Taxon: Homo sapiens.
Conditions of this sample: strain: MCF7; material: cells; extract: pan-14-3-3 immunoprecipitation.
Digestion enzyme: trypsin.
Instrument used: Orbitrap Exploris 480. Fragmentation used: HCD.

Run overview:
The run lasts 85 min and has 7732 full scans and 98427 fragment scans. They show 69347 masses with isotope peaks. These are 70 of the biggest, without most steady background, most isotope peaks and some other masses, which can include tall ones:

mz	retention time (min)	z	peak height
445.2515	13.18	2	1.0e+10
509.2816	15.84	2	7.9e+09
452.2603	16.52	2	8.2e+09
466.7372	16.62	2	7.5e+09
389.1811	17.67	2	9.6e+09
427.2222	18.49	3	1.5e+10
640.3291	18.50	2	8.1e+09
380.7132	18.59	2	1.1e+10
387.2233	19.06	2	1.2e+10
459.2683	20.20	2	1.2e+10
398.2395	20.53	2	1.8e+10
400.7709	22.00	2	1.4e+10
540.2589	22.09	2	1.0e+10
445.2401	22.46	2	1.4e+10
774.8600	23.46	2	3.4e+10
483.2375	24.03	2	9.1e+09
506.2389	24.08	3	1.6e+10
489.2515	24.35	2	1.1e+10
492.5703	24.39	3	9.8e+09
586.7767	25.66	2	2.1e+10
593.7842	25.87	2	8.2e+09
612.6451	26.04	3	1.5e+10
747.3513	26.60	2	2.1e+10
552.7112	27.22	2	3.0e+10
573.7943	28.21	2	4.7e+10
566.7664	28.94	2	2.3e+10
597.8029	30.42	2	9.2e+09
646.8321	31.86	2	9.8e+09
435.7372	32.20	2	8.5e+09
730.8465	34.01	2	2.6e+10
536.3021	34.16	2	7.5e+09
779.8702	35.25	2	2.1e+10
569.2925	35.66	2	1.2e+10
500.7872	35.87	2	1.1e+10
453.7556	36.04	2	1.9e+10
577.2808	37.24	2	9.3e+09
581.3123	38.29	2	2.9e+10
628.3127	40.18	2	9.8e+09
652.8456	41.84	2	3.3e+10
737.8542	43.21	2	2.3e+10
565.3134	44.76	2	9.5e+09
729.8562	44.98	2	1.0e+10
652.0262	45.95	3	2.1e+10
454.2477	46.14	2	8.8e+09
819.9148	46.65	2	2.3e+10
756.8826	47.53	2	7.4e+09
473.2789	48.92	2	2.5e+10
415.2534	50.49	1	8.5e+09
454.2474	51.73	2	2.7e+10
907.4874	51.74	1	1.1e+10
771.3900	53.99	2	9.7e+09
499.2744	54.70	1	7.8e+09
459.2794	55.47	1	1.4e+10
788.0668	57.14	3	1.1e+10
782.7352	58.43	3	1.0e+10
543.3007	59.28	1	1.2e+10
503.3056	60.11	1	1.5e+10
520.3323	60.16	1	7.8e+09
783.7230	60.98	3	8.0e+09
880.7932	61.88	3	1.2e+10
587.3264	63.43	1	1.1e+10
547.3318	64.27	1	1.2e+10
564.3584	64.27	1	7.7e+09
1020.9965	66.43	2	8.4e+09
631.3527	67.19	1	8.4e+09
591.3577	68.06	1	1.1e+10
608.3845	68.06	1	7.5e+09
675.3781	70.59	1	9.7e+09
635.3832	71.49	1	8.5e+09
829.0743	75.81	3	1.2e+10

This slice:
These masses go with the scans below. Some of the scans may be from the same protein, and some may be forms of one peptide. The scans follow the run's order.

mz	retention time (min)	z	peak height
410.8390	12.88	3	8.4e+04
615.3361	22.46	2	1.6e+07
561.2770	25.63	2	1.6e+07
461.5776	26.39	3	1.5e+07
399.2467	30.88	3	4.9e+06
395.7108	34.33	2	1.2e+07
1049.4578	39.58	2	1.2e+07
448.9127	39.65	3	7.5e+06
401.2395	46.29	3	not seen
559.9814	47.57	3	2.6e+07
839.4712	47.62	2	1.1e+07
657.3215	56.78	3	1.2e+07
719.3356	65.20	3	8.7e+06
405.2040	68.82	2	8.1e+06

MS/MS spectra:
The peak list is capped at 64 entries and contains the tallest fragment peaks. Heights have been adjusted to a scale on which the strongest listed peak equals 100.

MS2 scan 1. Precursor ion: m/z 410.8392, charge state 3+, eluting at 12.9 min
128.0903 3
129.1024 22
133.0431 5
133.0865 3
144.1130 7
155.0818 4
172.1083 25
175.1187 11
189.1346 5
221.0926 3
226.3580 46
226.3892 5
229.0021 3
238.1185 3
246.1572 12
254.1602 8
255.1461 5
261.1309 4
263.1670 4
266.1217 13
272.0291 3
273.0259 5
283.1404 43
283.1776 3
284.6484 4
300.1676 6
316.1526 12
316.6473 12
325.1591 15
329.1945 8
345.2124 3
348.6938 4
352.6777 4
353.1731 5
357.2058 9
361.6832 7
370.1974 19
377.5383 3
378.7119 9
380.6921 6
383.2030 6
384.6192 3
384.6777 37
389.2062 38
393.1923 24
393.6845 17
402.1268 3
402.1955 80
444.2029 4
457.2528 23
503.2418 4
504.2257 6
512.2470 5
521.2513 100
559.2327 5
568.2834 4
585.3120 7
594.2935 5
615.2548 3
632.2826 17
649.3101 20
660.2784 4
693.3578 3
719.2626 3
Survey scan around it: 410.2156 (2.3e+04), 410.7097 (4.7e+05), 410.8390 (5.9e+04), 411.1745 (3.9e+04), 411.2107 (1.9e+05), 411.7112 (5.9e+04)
Putative IDs:
1. RPEEC(cam)DC(cam)HK [0.90]
Source protein: Extracellular sulfatase Sulf-2 (SULF2, Q8IWU5)
Peak identities: y_3 +C(cam)HK = 444.2029 | y_4 +D = 559.2327 | y_5 +C(cam) = 719.2626 | b_2 +RP = 254.1602 | b_3 +E = 383.2030 | b_4 +E = 512.2470 | y_1-H2O = 129.1024 | Imm-C(cam) = 133.0431

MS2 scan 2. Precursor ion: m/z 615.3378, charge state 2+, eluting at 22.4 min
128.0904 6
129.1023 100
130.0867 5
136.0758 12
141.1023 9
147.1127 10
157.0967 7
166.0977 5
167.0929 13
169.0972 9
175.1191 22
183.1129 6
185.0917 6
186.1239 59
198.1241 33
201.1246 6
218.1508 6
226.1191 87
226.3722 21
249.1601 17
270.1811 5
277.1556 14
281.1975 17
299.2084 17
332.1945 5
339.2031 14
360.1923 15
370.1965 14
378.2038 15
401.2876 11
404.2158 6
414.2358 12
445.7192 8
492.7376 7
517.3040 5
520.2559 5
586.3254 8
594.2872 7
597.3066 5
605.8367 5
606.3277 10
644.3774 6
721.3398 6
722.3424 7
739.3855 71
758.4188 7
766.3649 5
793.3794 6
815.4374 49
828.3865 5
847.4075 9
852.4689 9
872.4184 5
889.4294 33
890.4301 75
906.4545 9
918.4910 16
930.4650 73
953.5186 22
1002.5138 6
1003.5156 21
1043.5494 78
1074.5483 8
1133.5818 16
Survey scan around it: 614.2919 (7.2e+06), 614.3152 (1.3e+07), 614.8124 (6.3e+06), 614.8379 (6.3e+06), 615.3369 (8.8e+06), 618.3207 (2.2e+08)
Putative IDs:
1. GKLDGNQDLIR via the M+1 peak [0.90]
Source protein: Isocitrate dehydrogenase [NADP], mitochondrial (IDH2, P48735)
Peak identities: y_1 +R = 175.1191 | y_3 +LI = 401.2876 | y_5 +QD = 644.3774 | y_6 +N = 758.4188 | y_7 +G = 815.4374 | y_8 +D = 930.4650 | y_9 +L = 1043.5494 | y_10++ +K = 586.3254 | b_2 +GK = 186.1239 | b_3 +L = 299.2084 | b_4 +D = 414.2358 | b_8 = 828.3865 | b_2-NH3 = 169.0972 | b_3-H2O = 281.1975 | precursor-H2O++ = 605.8367 | precursor-NH3++ = 606.3277

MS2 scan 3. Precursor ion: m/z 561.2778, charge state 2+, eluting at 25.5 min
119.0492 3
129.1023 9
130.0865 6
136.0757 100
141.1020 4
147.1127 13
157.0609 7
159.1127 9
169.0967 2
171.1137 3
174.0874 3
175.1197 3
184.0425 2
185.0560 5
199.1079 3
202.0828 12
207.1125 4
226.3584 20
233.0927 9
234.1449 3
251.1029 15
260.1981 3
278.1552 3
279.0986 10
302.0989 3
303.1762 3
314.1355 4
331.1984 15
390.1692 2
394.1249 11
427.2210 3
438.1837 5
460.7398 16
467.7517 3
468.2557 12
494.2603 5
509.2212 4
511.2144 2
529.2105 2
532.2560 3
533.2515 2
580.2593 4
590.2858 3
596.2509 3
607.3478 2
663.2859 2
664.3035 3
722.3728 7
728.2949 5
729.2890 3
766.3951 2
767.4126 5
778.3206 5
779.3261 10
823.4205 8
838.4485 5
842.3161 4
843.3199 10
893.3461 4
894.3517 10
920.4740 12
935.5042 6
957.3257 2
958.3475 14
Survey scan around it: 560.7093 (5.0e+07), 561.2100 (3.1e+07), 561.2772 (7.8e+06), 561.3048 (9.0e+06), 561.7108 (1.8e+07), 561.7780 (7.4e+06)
Putative IDs:
1. SNPTDIYPSK [0.99]
Source protein: Tuberin (TSC2, P49815)
Peak identities: y_1 +K = 147.1127 | y_2 +S = 234.1449 | y_3 +P = 331.1984 | y_4 +Y = 494.2603 | y_5 +I = 607.3478 | y_6 +D = 722.3728 | y_7 +T = 823.4205 | y_8 +P = 920.4740 | y_8++ = 460.7398 | b_2 +SN = 202.0828 | y_1-H2O = 129.1023 | y_1-NH3 = 130.0865 | b_2-NH3 = 185.0560 | a_2 = 174.0874 | internal PT-CO = 171.1137 | internal PT = 199.1079 | internal PTD = 314.1355 | internal PTDI = 427.2210 | internal PTDIY = 590.2858 | Imm-Y = 136.0757
Another precursor seems to contribute: YDDM(ox)AAC(cam)MK (2+), giving y_2 = 278.1552 | b_2 = 279.0986 | b_3 = 394.1249 | y_3 = 438.1837 | y_4 = 509.2212 | y_5 = 580.2593 | y_7 = 842.3161

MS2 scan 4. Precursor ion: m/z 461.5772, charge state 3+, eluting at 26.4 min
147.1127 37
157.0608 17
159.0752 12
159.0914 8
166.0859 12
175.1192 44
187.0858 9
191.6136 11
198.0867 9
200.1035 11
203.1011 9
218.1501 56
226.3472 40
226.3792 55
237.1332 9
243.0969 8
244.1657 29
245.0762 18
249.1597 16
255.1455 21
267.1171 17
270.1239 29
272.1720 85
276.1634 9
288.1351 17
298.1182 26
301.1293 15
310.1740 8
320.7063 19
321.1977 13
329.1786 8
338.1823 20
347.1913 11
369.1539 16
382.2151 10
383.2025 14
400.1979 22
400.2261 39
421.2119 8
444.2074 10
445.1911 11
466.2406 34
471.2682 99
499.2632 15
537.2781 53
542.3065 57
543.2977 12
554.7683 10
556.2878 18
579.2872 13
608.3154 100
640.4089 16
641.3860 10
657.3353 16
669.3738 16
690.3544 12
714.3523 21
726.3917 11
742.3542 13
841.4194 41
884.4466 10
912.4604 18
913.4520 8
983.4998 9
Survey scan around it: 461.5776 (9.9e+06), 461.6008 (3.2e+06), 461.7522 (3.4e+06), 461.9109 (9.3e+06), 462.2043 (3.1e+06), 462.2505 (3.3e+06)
Putative IDs:
1. VYHVGLGDAAQPR [0.99]
Source protein: Extracellular sulfatase Sulf-2 (SULF2, Q8IWU5)
Peak identities: y_1 +R = 175.1192 | y_2 +P = 272.1720 | y_3 +Q = 400.2261 | y_4 +A = 471.2682 | y_5 +A = 542.3065 | y_6 +D = 657.3353 | y_7 +G = 714.3523 | y_9 +GL = 884.4466 | b_3 +VYH = 400.1979 | b_4 +V = 499.2632 | b_5 +G = 556.2878 | b_6 +L = 669.3738 | b_7 +G = 726.3917 | b_8 +D = 841.4194 | b_8++ = 421.2119 | b_9 +A = 912.4604 | b_10 +A = 983.4998 | y_2-NH3 = 255.1455 | y_3-NH3 = 383.2025

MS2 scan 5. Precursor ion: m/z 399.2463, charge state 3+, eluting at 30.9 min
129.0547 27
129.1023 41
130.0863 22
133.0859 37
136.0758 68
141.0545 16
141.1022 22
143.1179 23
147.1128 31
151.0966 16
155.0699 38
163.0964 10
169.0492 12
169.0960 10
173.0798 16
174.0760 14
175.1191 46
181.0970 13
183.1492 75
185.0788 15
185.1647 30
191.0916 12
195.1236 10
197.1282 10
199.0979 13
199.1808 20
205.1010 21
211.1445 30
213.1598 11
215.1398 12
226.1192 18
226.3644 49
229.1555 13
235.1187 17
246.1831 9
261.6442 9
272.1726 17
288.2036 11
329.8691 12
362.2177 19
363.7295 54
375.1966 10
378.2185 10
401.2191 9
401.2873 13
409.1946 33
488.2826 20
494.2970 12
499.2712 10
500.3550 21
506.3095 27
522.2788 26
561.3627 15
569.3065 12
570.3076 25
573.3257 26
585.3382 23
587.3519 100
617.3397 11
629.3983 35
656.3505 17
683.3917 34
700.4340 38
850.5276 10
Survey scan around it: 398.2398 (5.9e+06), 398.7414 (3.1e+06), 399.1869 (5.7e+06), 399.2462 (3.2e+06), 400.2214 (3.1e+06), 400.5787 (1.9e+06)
Putative IDs:
1. RHDLLTTLVK [0.90]
Source protein: Centrosomal protein of 95 kDa (CEP95, Q96GE4)
Peak identities: y_1 +K = 147.1128 | y_2 +V = 246.1831 | y_5 +TTL = 561.3627 | b_3 +RHD = 409.1946 | b_3++ = 205.1010 | b_4 +L = 522.2788 | b_4++ = 261.6442 | y_1-H2O = 129.1023 | y_1-NH3 = 130.0863 | y_2-NH3 = 229.1555

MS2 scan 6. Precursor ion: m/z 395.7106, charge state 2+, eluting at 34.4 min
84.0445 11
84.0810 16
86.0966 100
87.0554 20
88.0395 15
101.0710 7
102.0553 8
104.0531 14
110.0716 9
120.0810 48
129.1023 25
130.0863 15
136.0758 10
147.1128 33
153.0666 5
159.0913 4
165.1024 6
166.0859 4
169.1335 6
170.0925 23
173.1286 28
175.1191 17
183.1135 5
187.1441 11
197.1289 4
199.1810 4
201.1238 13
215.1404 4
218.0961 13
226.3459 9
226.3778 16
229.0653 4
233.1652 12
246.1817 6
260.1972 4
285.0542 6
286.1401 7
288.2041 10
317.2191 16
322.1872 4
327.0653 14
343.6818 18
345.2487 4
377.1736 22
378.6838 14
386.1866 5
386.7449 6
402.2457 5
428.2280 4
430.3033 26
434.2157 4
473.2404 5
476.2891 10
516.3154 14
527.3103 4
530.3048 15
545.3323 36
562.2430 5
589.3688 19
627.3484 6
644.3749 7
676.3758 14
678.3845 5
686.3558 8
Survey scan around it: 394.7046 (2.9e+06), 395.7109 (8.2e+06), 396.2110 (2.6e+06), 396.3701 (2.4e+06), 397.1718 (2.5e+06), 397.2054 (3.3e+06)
Putative IDs:
1. NMDLGLK [0.99]
Source protein: Extracellular sulfatase Sulf-2 (SULF2, Q8IWU5)
Peak identities: y_1 +K = 147.1128 | y_2 +L = 260.1972 | y_3 +G = 317.2191 | y_4 +L = 430.3033 | y_5 +D = 545.3323 | y_6 +M = 676.3758 | y_1-H2O = 129.1023 | y_1-NH3 = 130.0863 | b_2-NH3 = 229.0653 | a_1 = 87.0554 | a_2 = 218.0961 | internal DLG = 286.1401 | Imm-K-NH3 = 84.0810 | Imm-L/I = 86.0966 | Imm-D = 88.0395 | Imm-M = 104.0531

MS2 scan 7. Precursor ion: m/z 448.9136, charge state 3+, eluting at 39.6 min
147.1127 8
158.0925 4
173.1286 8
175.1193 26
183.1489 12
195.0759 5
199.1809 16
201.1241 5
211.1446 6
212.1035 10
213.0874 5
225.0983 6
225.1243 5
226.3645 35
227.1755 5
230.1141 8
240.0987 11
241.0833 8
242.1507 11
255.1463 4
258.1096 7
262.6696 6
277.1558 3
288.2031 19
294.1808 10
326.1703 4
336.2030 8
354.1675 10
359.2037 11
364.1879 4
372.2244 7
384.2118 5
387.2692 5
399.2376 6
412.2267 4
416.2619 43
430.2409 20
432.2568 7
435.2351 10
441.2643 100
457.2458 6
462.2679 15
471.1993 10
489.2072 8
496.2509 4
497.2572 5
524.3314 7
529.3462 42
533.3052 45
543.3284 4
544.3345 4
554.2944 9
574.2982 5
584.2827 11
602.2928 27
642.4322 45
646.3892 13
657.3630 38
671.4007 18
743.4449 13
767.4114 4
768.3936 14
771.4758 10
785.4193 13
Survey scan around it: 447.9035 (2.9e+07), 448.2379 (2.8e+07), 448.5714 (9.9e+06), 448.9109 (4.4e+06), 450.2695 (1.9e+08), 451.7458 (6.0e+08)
Putative IDs:
1. HSYTLPIASSIR [0.99]
Source protein: Tuberin (TSC2, P49815)
Peak identities: y_1 +R = 175.1193 | y_2 +I = 288.2031 | y_4 +SS = 462.2679 | y_5 +A = 533.3052 | y_6 +I = 646.3892 | y_7 +P = 743.4449 | y_7++ = 372.2244 | b_2 +HS = 225.0983 | b_4 +YT = 489.2072 | b_5 +L = 602.2928 | y_1-NH3 = 158.0925 | b_4-H2O = 471.1993 | b_5-H2O = 584.2827 | a_5 = 574.2982

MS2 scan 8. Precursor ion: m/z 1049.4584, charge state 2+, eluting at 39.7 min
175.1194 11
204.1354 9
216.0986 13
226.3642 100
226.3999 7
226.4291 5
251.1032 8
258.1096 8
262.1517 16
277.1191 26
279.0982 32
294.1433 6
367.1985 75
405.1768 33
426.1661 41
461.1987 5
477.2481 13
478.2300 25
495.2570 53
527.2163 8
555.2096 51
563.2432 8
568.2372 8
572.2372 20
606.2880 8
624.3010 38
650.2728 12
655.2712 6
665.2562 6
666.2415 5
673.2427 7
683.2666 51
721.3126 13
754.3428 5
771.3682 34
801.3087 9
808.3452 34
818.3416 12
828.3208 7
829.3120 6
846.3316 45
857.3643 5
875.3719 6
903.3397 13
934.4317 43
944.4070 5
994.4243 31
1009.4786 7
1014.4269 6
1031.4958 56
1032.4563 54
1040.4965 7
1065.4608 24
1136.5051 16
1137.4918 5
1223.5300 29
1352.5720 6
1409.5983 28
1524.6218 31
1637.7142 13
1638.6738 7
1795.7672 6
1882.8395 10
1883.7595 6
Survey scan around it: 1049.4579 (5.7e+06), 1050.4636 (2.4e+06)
Putative IDs:
1. SQSGTLDGESAAWSASGEDSR [0.90]
Source protein: Tuberin (TSC2, P49815)
Peak identities: y_1 +R = 175.1194 | y_2 +S = 262.1517 | y_5 +GED = 563.2432 | y_6 +S = 650.2728 | y_7 +A = 721.3126 | y_8 +S = 808.3452 | y_9 +W = 994.4243 | y_10 +A = 1065.4608 | y_11 +A = 1136.5051 | y_12 +S = 1223.5300 | y_13 +E = 1352.5720 | y_14 +G = 1409.5983 | y_15 +D = 1524.6218 | y_16 +L = 1637.7142 | y_18 +GT = 1795.7672 | b_2 +SQ = 216.0986 | b_5 +SGT = 461.1987 | b_9 = 875.3719 | b_9-H2O = 857.3643

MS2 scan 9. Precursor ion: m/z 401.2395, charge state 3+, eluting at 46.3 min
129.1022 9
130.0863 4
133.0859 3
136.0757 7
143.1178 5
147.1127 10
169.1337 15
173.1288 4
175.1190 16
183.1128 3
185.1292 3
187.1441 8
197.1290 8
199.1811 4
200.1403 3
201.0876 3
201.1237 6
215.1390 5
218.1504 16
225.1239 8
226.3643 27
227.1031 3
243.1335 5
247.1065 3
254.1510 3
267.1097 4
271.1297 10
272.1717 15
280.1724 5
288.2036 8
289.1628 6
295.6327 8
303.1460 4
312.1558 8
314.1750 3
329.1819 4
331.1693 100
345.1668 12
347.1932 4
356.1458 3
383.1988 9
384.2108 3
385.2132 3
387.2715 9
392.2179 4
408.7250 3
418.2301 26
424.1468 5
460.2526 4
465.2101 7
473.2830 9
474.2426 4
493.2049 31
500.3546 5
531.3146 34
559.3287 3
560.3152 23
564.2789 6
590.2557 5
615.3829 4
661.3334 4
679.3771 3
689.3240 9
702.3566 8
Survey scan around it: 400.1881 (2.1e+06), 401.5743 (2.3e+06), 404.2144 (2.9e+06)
Putative IDs:
1. YRPGLDLVLR [0.90]
Source protein: ATP-binding cassette sub-family C member 3 (ABCC3, O15438)
Peak identities: y_1 +R = 175.1190 | y_2 +L = 288.2036 | y_3 +V = 387.2715 | y_4 +L = 500.3546 | y_5 +D = 615.3829 | b_4 = 474.2426 | b_6 +LD = 702.3566 | b_2-NH3 = 303.1460 | Imm-Y = 136.0757

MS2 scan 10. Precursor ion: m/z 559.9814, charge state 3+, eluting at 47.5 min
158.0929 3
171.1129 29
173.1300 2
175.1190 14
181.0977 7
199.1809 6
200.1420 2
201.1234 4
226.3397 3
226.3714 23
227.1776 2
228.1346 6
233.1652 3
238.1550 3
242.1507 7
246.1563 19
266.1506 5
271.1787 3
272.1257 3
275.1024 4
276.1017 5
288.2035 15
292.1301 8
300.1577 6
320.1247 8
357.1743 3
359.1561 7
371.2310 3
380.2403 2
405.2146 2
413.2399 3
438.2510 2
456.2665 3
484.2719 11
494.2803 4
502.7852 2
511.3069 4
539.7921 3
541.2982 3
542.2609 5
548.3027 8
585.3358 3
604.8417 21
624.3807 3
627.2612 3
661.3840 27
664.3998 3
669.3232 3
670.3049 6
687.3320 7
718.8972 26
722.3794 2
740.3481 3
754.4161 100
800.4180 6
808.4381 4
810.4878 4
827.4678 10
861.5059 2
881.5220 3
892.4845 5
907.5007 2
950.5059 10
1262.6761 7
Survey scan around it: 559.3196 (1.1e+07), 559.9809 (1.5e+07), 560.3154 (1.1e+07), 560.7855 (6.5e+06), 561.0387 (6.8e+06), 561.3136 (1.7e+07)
Putative IDs:
1. AVADLLQPERPLEAR [0.99]
Source protein: Tuberin (TSC2, P49815)
Peak identities: y_1 +R = 175.1190 | y_2 +A = 246.1563 | y_5 +PLE = 585.3358 | y_8++ +PER = 484.2719 | y_9++ +Q = 548.3027 | y_10++ +L = 604.8417 | y_11++ +L = 661.3840 | y_12++ +D = 718.8972 | y_13++ +A = 754.4161 | b_2 +AV = 171.1129 | b_3 +A = 242.1507 | b_4 +D = 357.1743 | y_1-NH3 = 158.0929 | y_8-NH3 = 950.5059 | internal LL-CO = 199.1809 | internal LL = 227.1776 | internal ADL = 300.1577 | internal ADLL = 413.2399 | internal PERPLE = 722.3794

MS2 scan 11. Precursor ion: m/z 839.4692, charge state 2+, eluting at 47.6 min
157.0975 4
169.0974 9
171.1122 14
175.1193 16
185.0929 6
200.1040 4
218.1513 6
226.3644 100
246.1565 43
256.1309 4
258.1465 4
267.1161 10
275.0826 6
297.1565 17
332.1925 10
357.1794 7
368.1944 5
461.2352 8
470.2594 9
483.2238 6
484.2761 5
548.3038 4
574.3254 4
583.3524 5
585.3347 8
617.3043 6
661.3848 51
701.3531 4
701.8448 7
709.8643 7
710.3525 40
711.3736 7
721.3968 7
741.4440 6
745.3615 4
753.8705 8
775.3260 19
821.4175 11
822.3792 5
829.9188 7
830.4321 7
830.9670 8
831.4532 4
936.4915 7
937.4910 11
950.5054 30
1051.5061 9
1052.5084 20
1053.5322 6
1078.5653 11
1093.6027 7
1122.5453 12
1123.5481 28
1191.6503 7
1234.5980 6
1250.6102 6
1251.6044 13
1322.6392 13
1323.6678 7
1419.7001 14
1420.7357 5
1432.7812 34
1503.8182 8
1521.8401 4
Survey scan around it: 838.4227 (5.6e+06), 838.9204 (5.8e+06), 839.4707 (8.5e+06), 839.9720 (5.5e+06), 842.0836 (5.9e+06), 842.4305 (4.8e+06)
Same neutral mass as scan 10, at another charge and at about the same time. Recurring here: that scan's b_2, b_4, y_1, y_2, y_5, y_8++, y_9++ and y_11++.
Putative IDs:
1. AVADLLQPERPLEAR [0.99]
Source protein: Tuberin (TSC2, P49815)
Peak identities: y_1 +R = 175.1193 | y_2 +A = 246.1565 | y_5 +PLE = 585.3347 | y_6 +R = 741.4440 | y_8++ +PE = 484.2761 | y_9++ +Q = 548.3038 | y_11++ +LL = 661.3848 | b_2 +AV = 171.1122 | b_4 +AD = 357.1794 | b_5 +L = 470.2594 | b_6 +L = 583.3524 | b_9 +QPE = 937.4910 | b_10 +R = 1093.6027 | b_13 +PLE = 1432.7812 | b_14 +A = 1503.8182 | y_8-NH3 = 950.5054 | y_9-NH3 = 1078.5653 | y_10-NH3 = 1191.6503 | precursor-NH3++ = 830.9670
Another precursor seems to contribute: GLSPAQADSQFLENAK (2+), giving y_2 = 218.1513 | b_3 = 258.1465 | y_3 = 332.1925 | y_4 = 461.2352 | y_9 = 1051.5061 | y_10 = 1122.5453 | y_11 = 1250.6102

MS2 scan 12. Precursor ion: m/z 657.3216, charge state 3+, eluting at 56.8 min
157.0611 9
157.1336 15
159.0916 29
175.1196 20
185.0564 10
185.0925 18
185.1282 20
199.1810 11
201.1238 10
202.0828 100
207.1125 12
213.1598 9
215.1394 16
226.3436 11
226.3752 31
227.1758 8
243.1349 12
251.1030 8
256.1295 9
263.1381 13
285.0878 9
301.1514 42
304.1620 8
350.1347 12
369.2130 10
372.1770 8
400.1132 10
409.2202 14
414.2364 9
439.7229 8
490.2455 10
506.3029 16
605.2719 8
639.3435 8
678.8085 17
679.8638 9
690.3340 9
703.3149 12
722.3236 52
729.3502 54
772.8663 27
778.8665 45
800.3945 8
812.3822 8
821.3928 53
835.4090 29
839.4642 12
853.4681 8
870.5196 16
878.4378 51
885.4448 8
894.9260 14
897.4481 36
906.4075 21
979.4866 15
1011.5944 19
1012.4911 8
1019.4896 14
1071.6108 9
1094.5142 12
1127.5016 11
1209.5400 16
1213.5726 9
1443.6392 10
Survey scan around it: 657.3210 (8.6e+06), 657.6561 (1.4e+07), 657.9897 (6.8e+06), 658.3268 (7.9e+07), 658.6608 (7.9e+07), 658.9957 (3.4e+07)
Putative IDs:
1. SNVLLSFDDTPEKDSFR [0.99]
Source protein: Tuberin (TSC2, P49815)
Peak identities: y_1 +R = 175.1196 | y_3 +SF = 409.2202 | y_7 = 878.4378 | y_7++ = 439.7229 | y_8 +T = 979.4866 | y_8++ = 490.2455 | y_9 +D = 1094.5142 | y_10 +D = 1209.5400 | y_10++ = 605.2719 | y_11++ +F = 678.8085 | y_12 +S = 1443.6392 | y_12++ = 722.3236 | y_13++ +L = 778.8665 | y_14++ +L = 835.4090 | b_2 +SN = 202.0828 | b_3 +V = 301.1514 | b_4 +L = 414.2364 | b_2-NH3 = 185.0564 | b_14-NH3++ = 772.8663 | internal LL-CO = 199.1810 | internal LS = 201.1238 | internal VL = 213.1598 | internal LL = 227.1758 | internal SFD = 350.1347

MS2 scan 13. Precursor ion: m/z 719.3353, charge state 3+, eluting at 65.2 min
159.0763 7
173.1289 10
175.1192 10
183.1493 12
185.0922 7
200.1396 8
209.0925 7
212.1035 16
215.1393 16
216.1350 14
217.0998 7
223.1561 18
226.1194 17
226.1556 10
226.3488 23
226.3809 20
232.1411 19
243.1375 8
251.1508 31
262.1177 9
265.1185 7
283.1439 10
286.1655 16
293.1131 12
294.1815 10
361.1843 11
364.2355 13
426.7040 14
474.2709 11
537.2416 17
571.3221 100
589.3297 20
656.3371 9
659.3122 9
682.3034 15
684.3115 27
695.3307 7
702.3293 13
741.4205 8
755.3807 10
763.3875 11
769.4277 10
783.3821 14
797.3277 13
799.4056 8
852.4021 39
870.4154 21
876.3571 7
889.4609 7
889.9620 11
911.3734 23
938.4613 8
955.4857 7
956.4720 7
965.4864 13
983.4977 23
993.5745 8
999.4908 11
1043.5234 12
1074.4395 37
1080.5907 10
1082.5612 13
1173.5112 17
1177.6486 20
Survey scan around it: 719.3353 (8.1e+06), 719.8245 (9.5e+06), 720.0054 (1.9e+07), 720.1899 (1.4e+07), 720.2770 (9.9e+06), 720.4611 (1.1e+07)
Putative IDs:
1. HLGNDFVSIVYNDSGEDFK [0.99]
Source protein: Tuberin (TSC2, P49815)
Peak identities: y_2 +FK = 294.1815 | y_6 = 682.3034 | y_7 +D = 797.3277 | y_8 +N = 911.3734 | y_9 +Y = 1074.4395 | y_10 +V = 1173.5112 | b_2 +HL = 251.1508 | b_5 +GND = 537.2416 | b_6 +F = 684.3115 | b_7 +V = 783.3821 | b_8 +S = 870.4154 | b_9 +I = 983.4977 | b_10 +V = 1082.5612 | b_8-H2O = 852.4021 | b_8-H2O++ = 426.7040 | b_9-H2O = 965.4864 | a_2 = 223.1561 | a_7 = 755.3807

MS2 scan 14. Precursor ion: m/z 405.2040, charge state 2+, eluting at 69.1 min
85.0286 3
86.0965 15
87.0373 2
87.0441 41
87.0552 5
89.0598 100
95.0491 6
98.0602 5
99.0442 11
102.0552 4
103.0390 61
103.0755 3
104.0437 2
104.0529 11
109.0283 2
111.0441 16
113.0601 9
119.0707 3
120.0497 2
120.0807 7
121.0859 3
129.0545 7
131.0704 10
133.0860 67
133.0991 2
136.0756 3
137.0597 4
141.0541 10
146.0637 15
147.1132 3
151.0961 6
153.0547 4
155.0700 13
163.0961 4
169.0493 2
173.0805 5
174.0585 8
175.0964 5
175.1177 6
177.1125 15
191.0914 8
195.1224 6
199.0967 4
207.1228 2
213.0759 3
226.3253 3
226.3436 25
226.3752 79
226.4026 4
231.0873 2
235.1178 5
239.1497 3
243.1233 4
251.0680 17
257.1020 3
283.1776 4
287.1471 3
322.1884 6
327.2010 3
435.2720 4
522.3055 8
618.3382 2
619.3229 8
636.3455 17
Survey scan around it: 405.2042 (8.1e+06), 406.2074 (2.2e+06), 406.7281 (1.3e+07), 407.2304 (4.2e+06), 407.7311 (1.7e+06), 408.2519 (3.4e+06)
Putative IDs: not identified

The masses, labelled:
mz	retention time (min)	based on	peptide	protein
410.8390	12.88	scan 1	RPEEC(cam)DC(cam)HK	SULF2
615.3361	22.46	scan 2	GKLDGNQDLIR via the M+1 peak	IDH2
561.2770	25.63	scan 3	SNPTDIYPSK	TSC2
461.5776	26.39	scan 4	VYHVGLGDAAQPR	SULF2
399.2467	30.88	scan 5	RHDLLTTLVK	CEP95
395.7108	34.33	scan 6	NMDLGLK	SULF2
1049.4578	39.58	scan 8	SQSGTLDGESAAWSASGEDSR	TSC2
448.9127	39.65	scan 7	HSYTLPIASSIR	TSC2
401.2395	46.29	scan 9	YRPGLDLVLR	ABCC3
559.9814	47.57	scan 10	AVADLLQPERPLEAR	TSC2
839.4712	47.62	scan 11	AVADLLQPERPLEAR	TSC2
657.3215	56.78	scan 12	SNVLLSFDDTPEKDSFR	TSC2
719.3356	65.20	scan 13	HLGNDFVSIVYNDSGEDFK	TSC2
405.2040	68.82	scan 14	unknown	-

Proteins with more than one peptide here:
- Scans 1, 4 and 6: 3 peptides of Extracellular sulfatase Sulf-2 (SULF2, Q8IWU5). These scans cover residues 548-560, 656-664 and 828-834 of its 870 residues.
- Scans 3, 7, 8, 10, 11, 12 and 13: 6 peptides of Tuberin (TSC2, P49815). These scans cover residues 84-98, 600-611, 918-934, 1418-1438, 1640-1658 and 1730-1739 of its 1807 residues.